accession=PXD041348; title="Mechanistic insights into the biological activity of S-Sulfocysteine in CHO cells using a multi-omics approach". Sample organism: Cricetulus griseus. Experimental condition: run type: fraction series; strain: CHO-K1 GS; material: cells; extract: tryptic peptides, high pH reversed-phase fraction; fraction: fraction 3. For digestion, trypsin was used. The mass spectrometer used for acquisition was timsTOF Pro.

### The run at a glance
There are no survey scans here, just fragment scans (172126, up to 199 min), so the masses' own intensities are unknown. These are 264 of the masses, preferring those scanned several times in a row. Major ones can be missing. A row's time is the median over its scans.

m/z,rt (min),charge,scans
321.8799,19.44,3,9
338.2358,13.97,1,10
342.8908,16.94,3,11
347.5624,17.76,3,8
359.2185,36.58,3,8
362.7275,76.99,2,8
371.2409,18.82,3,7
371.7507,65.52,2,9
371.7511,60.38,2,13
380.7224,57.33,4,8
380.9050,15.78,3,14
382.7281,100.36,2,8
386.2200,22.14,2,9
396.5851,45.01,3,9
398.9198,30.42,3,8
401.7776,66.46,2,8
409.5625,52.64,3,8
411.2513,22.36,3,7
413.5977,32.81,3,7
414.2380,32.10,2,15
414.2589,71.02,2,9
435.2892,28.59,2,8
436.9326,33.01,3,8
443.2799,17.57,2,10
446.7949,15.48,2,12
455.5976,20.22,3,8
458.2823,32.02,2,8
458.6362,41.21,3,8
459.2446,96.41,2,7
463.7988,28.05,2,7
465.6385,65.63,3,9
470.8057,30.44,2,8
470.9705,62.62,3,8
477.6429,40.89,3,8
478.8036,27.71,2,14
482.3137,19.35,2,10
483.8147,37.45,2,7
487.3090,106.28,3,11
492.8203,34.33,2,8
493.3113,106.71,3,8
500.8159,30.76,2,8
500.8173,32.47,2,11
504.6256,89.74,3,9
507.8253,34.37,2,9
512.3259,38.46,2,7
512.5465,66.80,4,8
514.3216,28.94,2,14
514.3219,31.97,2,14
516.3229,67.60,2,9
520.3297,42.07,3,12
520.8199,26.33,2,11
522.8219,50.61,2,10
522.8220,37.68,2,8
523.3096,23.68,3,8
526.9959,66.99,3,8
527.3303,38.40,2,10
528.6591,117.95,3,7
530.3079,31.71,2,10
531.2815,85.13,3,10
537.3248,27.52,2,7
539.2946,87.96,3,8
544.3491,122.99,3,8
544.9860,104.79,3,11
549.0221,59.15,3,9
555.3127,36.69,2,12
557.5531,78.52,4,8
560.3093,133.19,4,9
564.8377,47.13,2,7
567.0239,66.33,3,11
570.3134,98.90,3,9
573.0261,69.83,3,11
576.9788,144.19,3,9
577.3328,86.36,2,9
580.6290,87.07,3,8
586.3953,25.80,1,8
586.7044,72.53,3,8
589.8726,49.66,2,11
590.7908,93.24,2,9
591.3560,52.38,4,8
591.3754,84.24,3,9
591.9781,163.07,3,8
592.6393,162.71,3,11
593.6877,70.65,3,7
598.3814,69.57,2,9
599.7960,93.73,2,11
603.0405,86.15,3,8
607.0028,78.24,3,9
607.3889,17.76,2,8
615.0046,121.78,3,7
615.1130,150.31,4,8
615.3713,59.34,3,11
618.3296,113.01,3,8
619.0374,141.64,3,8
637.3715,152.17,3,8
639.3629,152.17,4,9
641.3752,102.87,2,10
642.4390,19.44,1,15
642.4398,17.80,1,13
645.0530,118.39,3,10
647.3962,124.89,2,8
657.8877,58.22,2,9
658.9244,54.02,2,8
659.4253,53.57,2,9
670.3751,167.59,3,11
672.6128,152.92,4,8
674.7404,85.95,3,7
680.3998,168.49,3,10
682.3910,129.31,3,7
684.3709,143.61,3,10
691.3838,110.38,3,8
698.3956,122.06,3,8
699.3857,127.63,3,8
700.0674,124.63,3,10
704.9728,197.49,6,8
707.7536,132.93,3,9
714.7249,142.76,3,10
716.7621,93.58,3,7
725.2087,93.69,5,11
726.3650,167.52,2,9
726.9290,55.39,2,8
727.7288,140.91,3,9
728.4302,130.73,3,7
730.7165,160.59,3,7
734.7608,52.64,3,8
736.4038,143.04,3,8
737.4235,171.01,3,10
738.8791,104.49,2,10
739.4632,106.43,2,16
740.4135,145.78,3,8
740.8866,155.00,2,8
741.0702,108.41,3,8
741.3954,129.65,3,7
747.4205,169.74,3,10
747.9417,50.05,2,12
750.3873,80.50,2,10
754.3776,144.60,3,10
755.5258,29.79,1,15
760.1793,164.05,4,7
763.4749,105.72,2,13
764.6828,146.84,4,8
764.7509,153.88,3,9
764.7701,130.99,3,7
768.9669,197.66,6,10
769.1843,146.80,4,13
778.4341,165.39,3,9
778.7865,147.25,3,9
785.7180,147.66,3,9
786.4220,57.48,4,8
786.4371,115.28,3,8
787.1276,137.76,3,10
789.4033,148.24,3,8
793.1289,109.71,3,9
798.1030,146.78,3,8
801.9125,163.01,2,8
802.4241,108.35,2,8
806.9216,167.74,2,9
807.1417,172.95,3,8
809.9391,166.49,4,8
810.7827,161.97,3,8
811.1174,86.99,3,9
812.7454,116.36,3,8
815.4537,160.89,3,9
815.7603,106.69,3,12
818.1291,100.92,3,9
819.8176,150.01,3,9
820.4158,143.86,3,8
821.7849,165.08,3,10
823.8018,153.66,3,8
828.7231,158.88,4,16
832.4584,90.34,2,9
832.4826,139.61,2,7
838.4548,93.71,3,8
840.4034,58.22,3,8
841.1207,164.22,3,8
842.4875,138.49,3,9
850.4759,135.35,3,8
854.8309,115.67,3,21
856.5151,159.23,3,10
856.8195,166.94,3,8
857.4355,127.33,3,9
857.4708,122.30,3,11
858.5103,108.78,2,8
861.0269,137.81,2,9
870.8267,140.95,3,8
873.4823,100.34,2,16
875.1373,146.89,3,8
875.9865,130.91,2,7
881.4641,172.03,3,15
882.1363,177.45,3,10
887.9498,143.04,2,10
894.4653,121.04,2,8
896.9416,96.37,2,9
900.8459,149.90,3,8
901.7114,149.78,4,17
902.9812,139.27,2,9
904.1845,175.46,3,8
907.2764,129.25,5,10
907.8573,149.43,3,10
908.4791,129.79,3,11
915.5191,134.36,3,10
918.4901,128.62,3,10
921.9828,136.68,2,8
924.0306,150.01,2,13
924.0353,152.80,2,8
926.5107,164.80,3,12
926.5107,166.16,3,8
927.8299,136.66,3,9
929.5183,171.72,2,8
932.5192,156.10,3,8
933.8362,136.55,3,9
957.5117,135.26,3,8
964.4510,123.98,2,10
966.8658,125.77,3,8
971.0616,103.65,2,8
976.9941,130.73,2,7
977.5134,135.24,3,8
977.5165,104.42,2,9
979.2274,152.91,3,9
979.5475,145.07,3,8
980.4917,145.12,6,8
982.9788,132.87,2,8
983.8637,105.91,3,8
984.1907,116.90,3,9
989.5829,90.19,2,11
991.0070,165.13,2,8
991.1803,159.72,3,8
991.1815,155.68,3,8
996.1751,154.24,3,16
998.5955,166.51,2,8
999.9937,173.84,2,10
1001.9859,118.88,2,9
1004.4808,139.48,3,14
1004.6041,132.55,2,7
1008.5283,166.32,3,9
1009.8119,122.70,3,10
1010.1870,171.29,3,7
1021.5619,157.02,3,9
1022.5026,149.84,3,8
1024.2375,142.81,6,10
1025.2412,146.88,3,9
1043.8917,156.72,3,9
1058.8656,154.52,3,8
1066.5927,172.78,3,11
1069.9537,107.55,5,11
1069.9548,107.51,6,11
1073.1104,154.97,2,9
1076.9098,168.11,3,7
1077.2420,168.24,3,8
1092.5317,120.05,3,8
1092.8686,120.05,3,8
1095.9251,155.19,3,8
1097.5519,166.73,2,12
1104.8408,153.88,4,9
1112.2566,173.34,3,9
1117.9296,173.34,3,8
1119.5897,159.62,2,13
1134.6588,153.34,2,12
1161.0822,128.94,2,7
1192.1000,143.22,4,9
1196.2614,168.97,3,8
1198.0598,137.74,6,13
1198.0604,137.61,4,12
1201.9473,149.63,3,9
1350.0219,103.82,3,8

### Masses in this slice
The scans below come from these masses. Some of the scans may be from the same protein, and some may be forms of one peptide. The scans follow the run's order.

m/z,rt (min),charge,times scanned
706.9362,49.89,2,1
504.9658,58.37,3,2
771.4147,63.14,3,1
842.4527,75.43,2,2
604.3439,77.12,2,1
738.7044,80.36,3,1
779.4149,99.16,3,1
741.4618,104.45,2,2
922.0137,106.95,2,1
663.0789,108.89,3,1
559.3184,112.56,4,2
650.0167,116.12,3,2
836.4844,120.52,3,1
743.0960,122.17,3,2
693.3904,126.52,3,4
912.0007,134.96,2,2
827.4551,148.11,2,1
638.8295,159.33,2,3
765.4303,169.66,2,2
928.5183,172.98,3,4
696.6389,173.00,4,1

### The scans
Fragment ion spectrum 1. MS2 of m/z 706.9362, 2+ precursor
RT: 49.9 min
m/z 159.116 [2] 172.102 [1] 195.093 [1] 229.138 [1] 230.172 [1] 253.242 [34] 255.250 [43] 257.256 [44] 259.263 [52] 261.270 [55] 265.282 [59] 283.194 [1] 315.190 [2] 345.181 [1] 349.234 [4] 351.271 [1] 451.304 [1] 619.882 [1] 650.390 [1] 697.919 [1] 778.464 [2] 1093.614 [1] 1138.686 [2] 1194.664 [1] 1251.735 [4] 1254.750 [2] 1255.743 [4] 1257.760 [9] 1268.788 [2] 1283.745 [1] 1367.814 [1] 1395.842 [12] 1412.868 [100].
Explained peaks:
b6^2+	619.882
precursor	1412.868
Assignment: (tmtpro)-K(tmtpro)LSEATR (speculative)

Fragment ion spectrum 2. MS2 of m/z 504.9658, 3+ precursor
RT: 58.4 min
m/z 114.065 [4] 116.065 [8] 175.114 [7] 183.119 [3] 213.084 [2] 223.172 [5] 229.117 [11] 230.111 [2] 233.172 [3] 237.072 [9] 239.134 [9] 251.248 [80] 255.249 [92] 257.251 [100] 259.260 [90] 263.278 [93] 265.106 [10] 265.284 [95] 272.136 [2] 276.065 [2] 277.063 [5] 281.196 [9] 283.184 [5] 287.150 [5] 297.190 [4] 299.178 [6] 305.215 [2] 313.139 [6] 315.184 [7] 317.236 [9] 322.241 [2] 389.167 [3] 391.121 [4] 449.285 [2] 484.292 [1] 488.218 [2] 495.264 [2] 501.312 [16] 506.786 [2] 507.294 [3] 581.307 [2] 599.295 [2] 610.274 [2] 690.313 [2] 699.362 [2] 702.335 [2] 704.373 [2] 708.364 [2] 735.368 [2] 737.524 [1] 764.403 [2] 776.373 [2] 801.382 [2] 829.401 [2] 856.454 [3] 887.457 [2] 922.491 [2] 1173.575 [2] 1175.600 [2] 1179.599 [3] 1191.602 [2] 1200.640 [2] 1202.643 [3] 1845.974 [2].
Explained peaks:
y2-17	272.136
whole tag	305.215
b2^2+	449.285
y4-17	484.292
y4	501.312
b3^2+	506.786
b1	737.524
y6	776.373
Assignment: (tmtpro)-K(tmtpro)C(cam)DVLNR (good)

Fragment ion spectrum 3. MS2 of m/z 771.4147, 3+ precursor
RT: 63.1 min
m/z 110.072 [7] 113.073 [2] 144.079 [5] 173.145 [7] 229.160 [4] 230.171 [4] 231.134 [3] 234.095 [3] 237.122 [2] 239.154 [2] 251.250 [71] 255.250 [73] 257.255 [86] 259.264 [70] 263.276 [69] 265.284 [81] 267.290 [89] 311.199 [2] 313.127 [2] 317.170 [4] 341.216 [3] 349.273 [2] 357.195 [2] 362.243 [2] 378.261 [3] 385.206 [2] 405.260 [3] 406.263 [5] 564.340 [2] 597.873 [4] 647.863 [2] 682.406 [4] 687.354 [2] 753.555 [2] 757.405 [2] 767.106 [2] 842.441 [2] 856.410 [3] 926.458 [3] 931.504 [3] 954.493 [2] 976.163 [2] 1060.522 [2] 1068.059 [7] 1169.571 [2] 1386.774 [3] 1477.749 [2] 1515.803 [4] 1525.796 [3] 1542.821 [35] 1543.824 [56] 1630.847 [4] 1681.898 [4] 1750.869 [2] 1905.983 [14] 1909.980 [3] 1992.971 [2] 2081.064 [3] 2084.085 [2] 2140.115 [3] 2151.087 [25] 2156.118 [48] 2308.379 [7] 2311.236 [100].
Explained peaks:
a1	378.261
b1	406.263
y4	682.406
b6	1386.774
b7	1515.803
b8	1630.847
y9	1681.898
Assignment: (tmtpro)-TPQC(cam)YK(tmtpro)EDGSSK(tmtpro) (good)

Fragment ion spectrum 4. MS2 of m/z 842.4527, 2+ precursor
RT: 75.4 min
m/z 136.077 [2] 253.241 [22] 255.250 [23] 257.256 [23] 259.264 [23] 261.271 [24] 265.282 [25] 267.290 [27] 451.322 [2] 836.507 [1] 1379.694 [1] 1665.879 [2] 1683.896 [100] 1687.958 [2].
Explained peaks:
Imm-Y	136.077
y1	451.322
y5	836.507
precursor	1683.896
Assignment: (tmtpro)-C(cam)GYYNTAVK(tmtpro) (good)

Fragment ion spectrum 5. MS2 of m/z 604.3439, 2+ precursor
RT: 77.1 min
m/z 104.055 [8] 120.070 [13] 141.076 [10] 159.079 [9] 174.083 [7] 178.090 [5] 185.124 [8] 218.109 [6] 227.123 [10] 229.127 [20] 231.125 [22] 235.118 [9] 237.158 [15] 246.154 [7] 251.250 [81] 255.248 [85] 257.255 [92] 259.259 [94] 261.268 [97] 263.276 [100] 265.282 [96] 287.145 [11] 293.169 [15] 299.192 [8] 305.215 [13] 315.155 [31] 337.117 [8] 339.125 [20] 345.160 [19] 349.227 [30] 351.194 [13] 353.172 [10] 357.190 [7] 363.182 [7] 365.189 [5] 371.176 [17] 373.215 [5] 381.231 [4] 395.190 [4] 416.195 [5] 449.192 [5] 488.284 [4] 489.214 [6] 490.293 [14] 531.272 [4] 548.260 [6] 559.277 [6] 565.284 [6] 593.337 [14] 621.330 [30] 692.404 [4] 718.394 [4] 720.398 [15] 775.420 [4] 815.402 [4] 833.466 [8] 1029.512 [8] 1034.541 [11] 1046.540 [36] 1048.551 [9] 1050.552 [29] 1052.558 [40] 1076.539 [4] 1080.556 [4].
Explained peaks:
Imm-M	104.055
y2-17	229.127
y2	246.154
whole tag	305.215
y3-18	357.190
y4	488.284
b2	490.293
a3	593.337
b3	621.330
a4	692.404
y6	718.394
b4	720.398
y7-17	815.402
Assignment: (tmtpro)-ANMVLEAR (good)

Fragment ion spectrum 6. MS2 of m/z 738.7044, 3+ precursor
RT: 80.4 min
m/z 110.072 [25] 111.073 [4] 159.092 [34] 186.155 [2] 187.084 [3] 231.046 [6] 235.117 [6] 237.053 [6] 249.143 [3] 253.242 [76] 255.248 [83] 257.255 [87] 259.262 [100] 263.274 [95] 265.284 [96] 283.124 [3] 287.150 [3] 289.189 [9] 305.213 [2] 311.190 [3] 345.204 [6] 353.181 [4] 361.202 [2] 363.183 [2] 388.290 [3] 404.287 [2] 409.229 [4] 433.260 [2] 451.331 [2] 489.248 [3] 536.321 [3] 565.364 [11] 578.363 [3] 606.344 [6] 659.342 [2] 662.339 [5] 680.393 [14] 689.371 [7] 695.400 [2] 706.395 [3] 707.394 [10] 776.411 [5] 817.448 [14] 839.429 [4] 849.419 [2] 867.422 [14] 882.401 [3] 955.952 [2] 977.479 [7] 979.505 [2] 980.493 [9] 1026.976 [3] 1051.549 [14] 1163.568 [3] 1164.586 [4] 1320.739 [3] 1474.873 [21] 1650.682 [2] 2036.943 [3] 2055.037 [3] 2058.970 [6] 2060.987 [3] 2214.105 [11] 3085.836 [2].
Explained peaks:
Imm-H	110.072
Imm-W	159.092
whole tag	305.213
y4^2+	409.229
y5^2+	489.248
y2	565.364
b3	606.344
y3	680.393
b4-18	689.371
b4	707.394
y4	817.448
a5	839.429
b5-18	849.419
b5	867.422
b12^2+	882.401
y5	977.479
b6	980.493
b7	1051.549
y6	1163.568
precursor	2214.105
Assignment: (tmtpro)-ETATC(cam)LAWC(cam)HDNK(tmtpro) (firm)

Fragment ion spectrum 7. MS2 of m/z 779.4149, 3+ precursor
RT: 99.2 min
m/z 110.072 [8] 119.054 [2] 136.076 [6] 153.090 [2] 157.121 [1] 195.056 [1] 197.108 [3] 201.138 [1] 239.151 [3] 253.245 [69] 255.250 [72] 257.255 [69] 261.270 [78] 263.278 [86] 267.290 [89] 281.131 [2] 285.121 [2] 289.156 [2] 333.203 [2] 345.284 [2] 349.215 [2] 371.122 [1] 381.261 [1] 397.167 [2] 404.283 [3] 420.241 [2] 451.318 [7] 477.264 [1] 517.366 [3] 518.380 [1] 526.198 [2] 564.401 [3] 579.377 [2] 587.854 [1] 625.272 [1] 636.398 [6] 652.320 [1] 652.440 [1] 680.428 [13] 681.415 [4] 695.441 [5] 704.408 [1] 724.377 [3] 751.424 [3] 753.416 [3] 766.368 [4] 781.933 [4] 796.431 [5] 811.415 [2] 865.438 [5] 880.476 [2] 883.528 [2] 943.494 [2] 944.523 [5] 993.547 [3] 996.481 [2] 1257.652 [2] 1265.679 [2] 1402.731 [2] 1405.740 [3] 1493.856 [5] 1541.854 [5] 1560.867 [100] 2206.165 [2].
Explained peaks:
Imm-Y	136.076
b1	404.283
y1	451.318
b2	517.366
y2	579.377
y3	636.398
a3	652.440
b3	680.428
y4	796.431
y5	943.494
b6	993.547
b9	1265.679
Assignment: (tmtpro)-VIYPTDSQGQFC(cam)GQK(tmtpro) (good)

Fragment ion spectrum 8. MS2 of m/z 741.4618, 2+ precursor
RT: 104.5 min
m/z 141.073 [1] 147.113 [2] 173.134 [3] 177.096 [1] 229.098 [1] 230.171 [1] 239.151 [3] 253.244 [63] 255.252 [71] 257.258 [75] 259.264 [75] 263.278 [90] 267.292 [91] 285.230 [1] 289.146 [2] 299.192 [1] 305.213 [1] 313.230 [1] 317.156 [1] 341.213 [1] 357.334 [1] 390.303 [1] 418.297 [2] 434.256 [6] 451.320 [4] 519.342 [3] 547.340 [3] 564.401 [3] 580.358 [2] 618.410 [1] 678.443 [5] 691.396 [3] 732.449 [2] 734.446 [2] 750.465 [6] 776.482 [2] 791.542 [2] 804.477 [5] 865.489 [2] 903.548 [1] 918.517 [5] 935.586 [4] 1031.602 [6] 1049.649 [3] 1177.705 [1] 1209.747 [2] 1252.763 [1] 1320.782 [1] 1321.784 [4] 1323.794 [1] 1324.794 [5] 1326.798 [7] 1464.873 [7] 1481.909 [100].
Explained peaks:
whole tag	305.213
b1	434.256
y1	451.320
a2	519.342
b2	547.340
y2	564.401
y3	678.443
b4	691.396
precursor-18^2+	732.449
a5	776.482
y4	791.542
b5	804.477
b6	918.517
y6	935.586
b7	1031.602
precursor	1481.909
Assignment: (tmtpro)-EIGSINLK(tmtpro) (good)
Probably mixed in: (tmtpro)-LTVDGLEK(tmtpro)/2 at m/z 741.95, with y2 580.358, b3 618.410, y4 750.465, y5 865.489, b6 903.548

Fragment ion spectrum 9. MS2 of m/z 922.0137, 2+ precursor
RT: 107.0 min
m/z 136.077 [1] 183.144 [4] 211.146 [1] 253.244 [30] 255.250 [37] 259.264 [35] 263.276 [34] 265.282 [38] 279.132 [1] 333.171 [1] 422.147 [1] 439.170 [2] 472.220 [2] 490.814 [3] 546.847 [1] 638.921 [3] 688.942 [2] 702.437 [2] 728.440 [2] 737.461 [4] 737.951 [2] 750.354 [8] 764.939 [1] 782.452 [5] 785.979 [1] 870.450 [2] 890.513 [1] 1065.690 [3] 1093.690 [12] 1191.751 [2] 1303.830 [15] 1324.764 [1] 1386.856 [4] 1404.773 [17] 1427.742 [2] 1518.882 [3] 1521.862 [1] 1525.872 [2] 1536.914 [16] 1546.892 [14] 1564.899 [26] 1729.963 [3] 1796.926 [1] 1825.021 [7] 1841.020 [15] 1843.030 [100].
Explained peaks:
Imm-Y	136.077
y2	279.132
y3	439.170
y6	750.354
a4	1065.690
b4	1093.690
b6	1303.830
b7-18	1386.856
a8	1536.914
b8-18	1546.892
b8	1564.899
precursor	1843.030
Assignment: (tmtpro)-K(tmtpro)NELPLTC(cam)PY (tentative)

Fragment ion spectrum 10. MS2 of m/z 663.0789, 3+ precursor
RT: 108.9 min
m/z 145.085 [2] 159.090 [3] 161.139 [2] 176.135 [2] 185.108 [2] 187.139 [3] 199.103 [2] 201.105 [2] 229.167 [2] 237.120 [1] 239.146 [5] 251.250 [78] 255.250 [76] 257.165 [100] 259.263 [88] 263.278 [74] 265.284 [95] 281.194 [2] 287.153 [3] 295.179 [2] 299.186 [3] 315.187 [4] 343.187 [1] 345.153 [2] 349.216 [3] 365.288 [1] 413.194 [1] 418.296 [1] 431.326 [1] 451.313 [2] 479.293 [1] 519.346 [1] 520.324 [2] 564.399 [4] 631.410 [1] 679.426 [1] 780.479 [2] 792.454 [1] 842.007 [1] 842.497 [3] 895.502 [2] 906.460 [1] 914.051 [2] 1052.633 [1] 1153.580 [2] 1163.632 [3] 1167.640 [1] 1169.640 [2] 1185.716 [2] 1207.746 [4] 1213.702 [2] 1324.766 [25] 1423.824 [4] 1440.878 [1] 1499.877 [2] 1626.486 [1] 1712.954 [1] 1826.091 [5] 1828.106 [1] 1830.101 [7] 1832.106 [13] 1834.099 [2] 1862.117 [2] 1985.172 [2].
Explained peaks:
b1	418.296
y1	451.313
a2	519.346
y2	564.399
y3	679.426
y4	780.479
y5	895.502
b5	1207.746
b7	1423.824
y7	1440.878
Assignment: (tmtpro)-LEK(tmtpro)LDTDLK(tmtpro) (good)

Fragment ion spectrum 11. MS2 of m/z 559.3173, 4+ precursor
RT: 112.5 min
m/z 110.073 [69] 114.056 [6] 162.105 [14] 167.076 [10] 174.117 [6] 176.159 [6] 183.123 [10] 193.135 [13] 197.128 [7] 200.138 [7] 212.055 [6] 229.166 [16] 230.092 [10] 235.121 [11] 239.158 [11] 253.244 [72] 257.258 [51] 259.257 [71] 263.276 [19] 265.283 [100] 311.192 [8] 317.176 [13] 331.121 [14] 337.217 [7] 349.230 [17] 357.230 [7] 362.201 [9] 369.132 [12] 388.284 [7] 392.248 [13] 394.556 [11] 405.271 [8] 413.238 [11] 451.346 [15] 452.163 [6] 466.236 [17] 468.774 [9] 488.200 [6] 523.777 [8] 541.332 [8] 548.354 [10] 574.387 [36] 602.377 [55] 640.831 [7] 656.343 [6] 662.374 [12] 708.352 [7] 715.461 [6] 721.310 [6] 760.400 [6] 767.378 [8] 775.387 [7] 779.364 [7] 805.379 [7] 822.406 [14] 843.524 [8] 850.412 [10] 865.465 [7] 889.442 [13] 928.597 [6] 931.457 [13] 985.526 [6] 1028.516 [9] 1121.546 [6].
Explained peaks:
Imm-H	110.073
b1	392.248
y7^2+	466.236
a3	574.387
b3	602.377
y5-17	656.343
b4	715.461
int PHIEED	721.310
y12^2+	760.400
b5	843.524
y7	931.457
Assignment: (tmtpro)-SPLLQLPHIEEDNLRR (good)

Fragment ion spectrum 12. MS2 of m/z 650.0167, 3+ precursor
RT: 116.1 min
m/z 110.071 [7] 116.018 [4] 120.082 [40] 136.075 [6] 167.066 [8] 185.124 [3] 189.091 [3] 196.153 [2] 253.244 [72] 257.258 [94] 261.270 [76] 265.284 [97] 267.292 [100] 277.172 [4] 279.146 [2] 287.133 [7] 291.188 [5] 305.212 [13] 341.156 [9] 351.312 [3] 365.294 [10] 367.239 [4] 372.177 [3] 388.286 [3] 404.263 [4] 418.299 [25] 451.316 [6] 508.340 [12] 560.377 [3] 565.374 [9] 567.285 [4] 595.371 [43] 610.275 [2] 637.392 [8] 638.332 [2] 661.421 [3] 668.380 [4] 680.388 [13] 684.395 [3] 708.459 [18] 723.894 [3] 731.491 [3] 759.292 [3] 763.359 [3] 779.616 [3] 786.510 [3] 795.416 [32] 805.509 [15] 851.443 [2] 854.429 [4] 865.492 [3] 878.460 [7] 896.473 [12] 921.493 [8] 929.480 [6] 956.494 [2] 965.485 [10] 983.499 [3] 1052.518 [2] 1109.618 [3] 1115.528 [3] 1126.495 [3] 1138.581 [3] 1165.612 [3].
Explained peaks:
Imm-F	120.082
whole tag	305.212
b1	418.299
y1	451.316
y2	508.340
b2	565.374
y3	595.371
b3	680.388
y4	708.459
b4	795.416
y5	805.509
b5-18	878.460
b5	896.473
b6-18	965.485
b6	983.499
Assignment: (tmtpro)-IFDDTSC(cam)PLSGK(tmtpro) (firm)

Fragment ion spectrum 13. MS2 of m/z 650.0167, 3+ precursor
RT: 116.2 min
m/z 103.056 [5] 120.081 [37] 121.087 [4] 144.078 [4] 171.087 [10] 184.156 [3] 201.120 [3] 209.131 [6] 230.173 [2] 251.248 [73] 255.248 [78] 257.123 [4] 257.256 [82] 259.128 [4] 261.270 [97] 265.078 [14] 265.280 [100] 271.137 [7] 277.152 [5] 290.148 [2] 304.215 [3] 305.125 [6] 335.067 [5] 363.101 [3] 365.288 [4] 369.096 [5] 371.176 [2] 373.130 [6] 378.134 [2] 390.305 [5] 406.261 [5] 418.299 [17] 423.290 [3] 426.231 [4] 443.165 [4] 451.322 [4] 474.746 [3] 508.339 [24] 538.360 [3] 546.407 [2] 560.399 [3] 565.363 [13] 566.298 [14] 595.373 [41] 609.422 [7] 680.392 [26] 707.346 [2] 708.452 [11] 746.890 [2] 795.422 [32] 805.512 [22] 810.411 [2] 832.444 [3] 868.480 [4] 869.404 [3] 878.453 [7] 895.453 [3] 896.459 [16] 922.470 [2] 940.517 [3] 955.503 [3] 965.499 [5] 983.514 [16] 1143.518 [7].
The same precursor as scan 12 and at about the same time. The peaks in common include that scan's b4, b5, b6, y1, y2, y3, y4 and y5.
Explained peaks:
Imm-F	120.081
int C(cam)PL	371.176
a1	390.305
b1	418.299
y1	451.322
y2	508.339
b2	565.363
y3	595.373
b3	680.392
y4	708.452
b4	795.422
y5	805.512
b5-18	878.453
b5	896.459
a6	955.503
b6-18	965.499
b6	983.514
b7	1143.518
Assignment: (tmtpro)-IFDDTSC(cam)PLSGK(tmtpro) (firm)

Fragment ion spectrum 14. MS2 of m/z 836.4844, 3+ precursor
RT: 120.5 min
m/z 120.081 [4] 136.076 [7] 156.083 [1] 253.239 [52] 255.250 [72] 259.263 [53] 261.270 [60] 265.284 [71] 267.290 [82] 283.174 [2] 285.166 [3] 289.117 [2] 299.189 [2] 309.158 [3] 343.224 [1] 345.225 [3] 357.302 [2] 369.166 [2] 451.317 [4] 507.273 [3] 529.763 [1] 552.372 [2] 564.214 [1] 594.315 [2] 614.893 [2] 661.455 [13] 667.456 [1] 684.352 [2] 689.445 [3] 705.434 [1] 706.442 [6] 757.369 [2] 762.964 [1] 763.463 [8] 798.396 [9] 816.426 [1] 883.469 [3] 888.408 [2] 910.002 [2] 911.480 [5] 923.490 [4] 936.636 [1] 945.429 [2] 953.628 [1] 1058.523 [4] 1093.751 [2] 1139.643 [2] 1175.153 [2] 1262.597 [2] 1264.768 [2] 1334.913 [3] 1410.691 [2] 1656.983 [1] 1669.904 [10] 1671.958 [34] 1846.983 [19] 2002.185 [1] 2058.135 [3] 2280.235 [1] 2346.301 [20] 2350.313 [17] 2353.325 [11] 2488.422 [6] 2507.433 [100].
Explained peaks:
Imm-Y	136.076
y1	451.317
b2	507.273
y3	661.455
b4	757.369
b5	888.408
b6	945.429
b7	1058.523
y4	1093.751
y6	1334.913
b11	1846.983
precursor	2507.433
Assignment: (tmtpro)-SDSYMGLDQIK(tmtpro)PLK(tmtpro) (good)

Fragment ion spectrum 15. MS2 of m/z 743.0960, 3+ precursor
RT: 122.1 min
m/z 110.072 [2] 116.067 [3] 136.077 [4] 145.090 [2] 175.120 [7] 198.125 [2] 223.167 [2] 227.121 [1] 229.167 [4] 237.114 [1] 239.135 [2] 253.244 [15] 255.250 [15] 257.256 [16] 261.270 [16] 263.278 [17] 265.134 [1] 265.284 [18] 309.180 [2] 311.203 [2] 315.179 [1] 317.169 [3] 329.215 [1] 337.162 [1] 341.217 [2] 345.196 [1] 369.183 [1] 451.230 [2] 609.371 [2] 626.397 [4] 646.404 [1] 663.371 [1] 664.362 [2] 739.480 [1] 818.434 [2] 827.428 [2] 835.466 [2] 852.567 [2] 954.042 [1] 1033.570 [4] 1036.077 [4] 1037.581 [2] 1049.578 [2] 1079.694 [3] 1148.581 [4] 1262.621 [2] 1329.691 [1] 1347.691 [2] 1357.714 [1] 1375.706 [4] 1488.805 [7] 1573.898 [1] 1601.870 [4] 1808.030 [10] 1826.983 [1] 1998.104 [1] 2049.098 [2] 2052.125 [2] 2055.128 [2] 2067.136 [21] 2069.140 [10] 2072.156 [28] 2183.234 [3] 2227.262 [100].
Explained peaks:
y1	175.120
y5-17	609.371
y5	626.397
y6	739.480
b5-17	818.434
b5	835.466
y7	852.567
b7	1033.570
y9	1079.694
b8	1148.581
b9	1262.621
b10-18	1357.714
b10	1375.706
b11	1488.805
b12	1601.870
y16	1808.030
b14	1826.983
precursor	2227.262
Assignment: (tmtpro)-DATSRPTDNILIPQLIR (firm)

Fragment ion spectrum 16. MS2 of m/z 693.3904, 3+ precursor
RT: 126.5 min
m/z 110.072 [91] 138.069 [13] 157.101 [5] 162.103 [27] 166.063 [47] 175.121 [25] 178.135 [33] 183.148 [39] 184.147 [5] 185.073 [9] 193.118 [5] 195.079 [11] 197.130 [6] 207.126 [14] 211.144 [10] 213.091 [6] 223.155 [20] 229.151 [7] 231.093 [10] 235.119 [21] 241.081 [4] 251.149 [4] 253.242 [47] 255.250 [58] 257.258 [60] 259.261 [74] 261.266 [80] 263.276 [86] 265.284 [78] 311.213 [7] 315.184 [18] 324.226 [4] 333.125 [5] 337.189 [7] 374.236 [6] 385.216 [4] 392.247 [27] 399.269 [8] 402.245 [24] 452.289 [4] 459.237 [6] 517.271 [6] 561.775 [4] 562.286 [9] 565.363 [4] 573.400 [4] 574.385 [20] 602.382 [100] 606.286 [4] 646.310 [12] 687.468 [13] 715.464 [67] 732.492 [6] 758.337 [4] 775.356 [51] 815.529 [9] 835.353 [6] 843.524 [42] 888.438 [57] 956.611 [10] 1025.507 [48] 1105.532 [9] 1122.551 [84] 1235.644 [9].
Relative to scan 11, the neutral mass is about 156.09 Da lighter. Shared peaks include scan 11's b1, b3, b4 and b5. Shifted by that mass: that scan's y7 to 775.356 (y6 here).
Explained peaks:
Imm-H	110.072
y1	175.121
int PL-28	183.148
int PL	211.144
int HI-28	223.155
int PH	235.119
int HI	251.149
int PLL	324.226
y3-17	385.216
b1	392.247
y3	402.245
int PLLQ	452.289
y4	517.271
y9^2+	561.775
a3	574.385
b3	602.382
int PHIEE	606.286
y5	646.310
a4	687.468
b4	715.464
y6-17	758.337
y6	775.356
a5	815.529
b5	843.524
y7	888.438
b6	956.611
y8	1025.507
y9-17	1105.532
y9	1122.551
y10	1235.644
Assignment: (tmtpro)-SPLLQLPHIEEDNLR (firm)

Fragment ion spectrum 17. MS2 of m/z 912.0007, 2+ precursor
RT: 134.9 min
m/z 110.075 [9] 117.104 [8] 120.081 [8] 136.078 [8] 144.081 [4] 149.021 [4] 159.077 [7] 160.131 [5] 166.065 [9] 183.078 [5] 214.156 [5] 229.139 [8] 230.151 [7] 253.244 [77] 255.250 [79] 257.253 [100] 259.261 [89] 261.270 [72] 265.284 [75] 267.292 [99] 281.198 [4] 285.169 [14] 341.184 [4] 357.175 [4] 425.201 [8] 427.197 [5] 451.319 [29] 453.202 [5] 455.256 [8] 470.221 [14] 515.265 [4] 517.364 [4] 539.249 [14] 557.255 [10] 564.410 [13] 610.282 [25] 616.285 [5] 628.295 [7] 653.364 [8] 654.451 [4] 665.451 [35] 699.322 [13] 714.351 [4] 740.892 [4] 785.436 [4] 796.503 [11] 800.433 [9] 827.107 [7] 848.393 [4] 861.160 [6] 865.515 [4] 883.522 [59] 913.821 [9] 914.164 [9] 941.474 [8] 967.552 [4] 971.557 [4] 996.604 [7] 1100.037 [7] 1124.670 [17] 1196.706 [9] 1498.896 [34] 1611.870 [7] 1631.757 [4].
Explained peaks:
b3	341.184
int VQE	357.175
y1	451.319
b4-17	453.202
b4	470.221
b5-18	539.249
b5	557.255
y2	564.410
b6-18	610.282
b6	628.295
y3	665.451
b7	699.322
y4	796.503
y5-18	865.515
y5	883.522
y6	996.604
y7	1124.670
Assignment: (ac)-AVQESAAQLSMTLK(tmtpro) (firm)

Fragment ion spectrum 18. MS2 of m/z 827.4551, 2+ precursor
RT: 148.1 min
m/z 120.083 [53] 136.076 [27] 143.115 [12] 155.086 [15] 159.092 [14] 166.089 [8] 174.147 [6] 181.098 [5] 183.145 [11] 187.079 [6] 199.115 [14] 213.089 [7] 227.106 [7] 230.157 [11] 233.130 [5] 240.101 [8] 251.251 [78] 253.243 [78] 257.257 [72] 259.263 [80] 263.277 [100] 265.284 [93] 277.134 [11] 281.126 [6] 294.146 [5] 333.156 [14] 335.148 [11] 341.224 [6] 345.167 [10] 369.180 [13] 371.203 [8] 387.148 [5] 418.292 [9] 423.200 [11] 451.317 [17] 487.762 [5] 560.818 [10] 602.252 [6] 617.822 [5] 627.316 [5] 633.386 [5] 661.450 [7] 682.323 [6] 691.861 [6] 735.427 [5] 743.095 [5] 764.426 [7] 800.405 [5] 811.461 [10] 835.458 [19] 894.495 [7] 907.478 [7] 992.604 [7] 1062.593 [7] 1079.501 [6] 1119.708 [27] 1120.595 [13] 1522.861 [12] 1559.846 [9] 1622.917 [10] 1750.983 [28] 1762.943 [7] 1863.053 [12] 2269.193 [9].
Explained peaks:
Imm-F	120.083
y1	166.089
y2	294.146
b1	418.292
b3	633.386
b4	764.426
b5	835.458
b7	1062.593
Assignment: (tmtpro)-LSQMAVQGLQQF (tentative)

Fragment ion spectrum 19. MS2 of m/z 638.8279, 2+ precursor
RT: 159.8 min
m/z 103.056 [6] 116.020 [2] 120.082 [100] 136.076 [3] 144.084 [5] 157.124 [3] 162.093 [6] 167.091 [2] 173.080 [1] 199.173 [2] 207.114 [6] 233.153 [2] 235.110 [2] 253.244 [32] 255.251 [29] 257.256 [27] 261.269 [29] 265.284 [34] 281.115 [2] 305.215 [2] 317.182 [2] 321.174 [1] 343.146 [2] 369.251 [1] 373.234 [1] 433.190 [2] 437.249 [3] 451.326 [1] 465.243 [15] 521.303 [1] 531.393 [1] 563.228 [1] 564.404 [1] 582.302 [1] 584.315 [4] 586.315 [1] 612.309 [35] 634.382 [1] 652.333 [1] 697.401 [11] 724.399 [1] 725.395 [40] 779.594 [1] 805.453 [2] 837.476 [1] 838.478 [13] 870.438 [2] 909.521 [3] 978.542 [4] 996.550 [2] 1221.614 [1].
Explained peaks:
Imm-F	120.082
y2	281.115
whole tag	305.215
a1	437.249
b1	465.243
a2	584.315
b2	612.309
a3	697.401
b3	725.395
b4	838.478
b5	909.521
b6-18	978.542
b6	996.550
Assignment: (tmtpro)-C(cam)FLLASFD (firm)

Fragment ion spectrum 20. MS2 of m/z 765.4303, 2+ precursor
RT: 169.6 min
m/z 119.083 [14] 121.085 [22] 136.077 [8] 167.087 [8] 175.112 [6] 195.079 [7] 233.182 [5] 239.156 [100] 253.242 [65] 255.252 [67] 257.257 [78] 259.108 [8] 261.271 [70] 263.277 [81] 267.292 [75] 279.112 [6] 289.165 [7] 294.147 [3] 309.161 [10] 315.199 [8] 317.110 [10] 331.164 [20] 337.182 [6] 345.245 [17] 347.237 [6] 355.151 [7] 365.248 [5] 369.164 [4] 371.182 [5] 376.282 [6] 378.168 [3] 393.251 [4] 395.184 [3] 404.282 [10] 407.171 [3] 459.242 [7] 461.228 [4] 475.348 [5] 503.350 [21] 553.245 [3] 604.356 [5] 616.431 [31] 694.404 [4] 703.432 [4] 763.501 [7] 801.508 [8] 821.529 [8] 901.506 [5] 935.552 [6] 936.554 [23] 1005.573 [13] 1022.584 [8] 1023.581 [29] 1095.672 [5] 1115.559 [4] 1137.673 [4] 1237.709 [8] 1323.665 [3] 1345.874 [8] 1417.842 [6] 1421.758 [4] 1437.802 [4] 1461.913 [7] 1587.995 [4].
Explained peaks:
y2	294.147
a1	376.282
y3-17	378.168
b1	404.282
b2	503.350
b3	616.431
b4	763.501
b6	935.552
b7	1022.584
Assignment: (tmtpro)-VVLFGDSITQF (fair)

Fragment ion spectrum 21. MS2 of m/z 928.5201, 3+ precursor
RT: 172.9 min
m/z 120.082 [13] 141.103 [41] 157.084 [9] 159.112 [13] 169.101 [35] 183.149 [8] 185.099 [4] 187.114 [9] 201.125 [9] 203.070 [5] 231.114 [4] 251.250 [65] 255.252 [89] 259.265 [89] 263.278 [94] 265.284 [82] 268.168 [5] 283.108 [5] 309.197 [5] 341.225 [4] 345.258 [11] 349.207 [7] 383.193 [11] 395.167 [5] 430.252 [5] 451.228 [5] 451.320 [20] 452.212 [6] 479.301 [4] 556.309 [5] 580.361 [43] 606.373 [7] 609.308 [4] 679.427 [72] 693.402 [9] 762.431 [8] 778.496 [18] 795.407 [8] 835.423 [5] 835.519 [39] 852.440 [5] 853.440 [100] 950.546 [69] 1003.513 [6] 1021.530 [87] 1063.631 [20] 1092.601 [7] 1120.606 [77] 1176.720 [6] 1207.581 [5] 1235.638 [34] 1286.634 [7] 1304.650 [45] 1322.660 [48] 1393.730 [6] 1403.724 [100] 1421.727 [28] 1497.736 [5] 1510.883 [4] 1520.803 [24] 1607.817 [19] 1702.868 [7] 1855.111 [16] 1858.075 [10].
Explained peaks:
int LS	201.125
int PAVD	383.193
y1	451.320
y2	580.361
b3	606.373
y3	679.427
b4	693.402
y4	778.496
b5-18	835.423
y5	835.519
b5	853.440
y6	950.546
b7-18	1003.513
b7	1021.530
y7	1063.631
a8	1092.601
b8	1120.606
y8	1176.720
b9	1235.638
b10-18	1304.650
b10	1322.660
a11	1393.730
b11-18	1403.724
b11	1421.727
b12	1520.803
b13	1607.817
b14-18	1702.868
Assignment: (tmtpro)-TLSSC(cam)PAVDSVVSLLDGVVEK(tmtpro) (firm)

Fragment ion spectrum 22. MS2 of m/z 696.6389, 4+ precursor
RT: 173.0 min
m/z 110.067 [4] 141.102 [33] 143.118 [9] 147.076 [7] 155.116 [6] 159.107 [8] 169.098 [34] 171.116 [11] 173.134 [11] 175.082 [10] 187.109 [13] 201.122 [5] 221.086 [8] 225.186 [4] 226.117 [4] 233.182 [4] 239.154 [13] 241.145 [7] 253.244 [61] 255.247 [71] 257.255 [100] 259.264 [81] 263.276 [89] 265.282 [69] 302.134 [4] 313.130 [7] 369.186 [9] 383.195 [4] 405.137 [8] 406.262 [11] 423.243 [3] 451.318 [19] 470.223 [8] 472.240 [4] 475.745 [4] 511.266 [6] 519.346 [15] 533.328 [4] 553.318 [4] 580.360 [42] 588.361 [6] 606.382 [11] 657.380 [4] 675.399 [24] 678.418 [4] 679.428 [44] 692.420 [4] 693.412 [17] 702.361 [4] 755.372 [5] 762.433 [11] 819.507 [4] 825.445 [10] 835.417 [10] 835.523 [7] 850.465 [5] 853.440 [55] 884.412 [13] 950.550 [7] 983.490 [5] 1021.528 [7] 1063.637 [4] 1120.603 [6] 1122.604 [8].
The same neutral mass as scan 21, at another charge and at about the same time. Recurring here: that scan's b7, b8, y1, y2, y3, y5, y6 and y7.
Explained peaks:
int VDS	302.134
int PAVD	383.195
b1	406.262
y1	451.318
int PAVDS	470.223
b2	519.346
y2	580.360
b3-18	588.361
b3	606.382
b4-18	675.399
y3	679.428
b4	693.412
a5	825.445
b5-18	835.417
y5	835.523
b5	853.440
y6	950.550
b7	1021.528
y7	1063.637
b8	1120.603
Assignment: (tmtpro)-TLSSC(cam)PAVDSVVSLLDGVVEK(tmtpro) (firm)

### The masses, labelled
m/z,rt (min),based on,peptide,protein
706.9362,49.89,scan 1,(tmtpro)-K(tmtpro)LSEATR (only a guess),"Gps1, if the peptide is right"
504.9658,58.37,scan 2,(tmtpro)-K(tmtpro)C(cam)DVLNR,Iah1
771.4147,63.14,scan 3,(tmtpro)-TPQC(cam)YK(tmtpro)EDGSSK(tmtpro),Maea
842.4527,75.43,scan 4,(tmtpro)-C(cam)GYYNTAVK(tmtpro),Maea
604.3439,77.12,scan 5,(tmtpro)-ANMVLEAR,Slc44a2
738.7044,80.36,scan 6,(tmtpro)-ETATC(cam)LAWC(cam)HDNK(tmtpro),Maea
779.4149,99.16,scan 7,(tmtpro)-VIYPTDSQGQFC(cam)GQK(tmtpro),Slc44a2
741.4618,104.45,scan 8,(tmtpro)-EIGSINLK(tmtpro),Translocation protein SEC63 homolog (A0A8C2MZU6)
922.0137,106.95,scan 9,(tmtpro)-K(tmtpro)NELPLTC(cam)PY (uncertain),"Translocation protein SEC63 homolog (A0A8C2MZU6), if the peptide is right"
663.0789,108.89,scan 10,(tmtpro)-LEK(tmtpro)LDTDLK(tmtpro),Gps1
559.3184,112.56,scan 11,(tmtpro)-SPLLQLPHIEEDNLRR,Translocation protein SEC63 homolog (A0A8C2MZU6)
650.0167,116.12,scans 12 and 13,(tmtpro)-IFDDTSC(cam)PLSGK(tmtpro),Slc44a2
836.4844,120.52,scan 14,(tmtpro)-SDSYMGLDQIK(tmtpro)PLK(tmtpro),Translocation protein SEC63 homolog (A0A8C2MZU6)
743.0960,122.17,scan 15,(tmtpro)-DATSRPTDNILIPQLIR,Translocation protein SEC63 homolog (A0A8C2MZU6)
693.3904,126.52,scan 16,(tmtpro)-SPLLQLPHIEEDNLR,Translocation protein SEC63 homolog (A0A8C2MZU6)
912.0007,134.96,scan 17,(ac)-AVQESAAQLSMTLK(tmtpro),Maea
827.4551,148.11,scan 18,(tmtpro)-LSQMAVQGLQQF (uncertain),"Translocation protein SEC63 homolog (A0A8C2MZU6), if the peptide is right"
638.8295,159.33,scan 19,(tmtpro)-C(cam)FLLASFD,Gps1
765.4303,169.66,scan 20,(tmtpro)-VVLFGDSITQF (uncertain),"Iah1, if the peptide is right"
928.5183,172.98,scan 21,(tmtpro)-TLSSC(cam)PAVDSVVSLLDGVVEK(tmtpro),Maea
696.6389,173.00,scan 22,(tmtpro)-TLSSC(cam)PAVDSVVSLLDGVVEK(tmtpro),Maea

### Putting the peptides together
- Scans 3, 4, 6, 17, 21 and 22: 5 peptides of E3 ubiquitin-protein transferase MAEA (Maea, A0A8C2LAA9). These scans cover residues 2-15, 57-77, 136-144, 174-186 and 299-310 of its 396 residues.
- Scans 5, 7, 12 and 13: 3 peptides of Choline transporter-like protein (Slc44a2, A0A9J7GV06). These scans cover residues 86-100, 234-241 and 418-429 of its 729 residues.
- Scans 8, 11, 14, 15 and 16: 5 peptides of Translocation protein SEC63 homolog (A0A8C2MZU6). These scans cover residues 263-287, 382-397 and 700-713 of its 760 residues. Scans 9 and 18 may belong here too.
- Scans 10 and 19: 2 peptides of COP9 signalosome complex subunit 1 (Gps1, A0A9J7JXS8). These scans cover residues 181-189 and 308-315 of its 530 residues. Scan 1 may belong here too.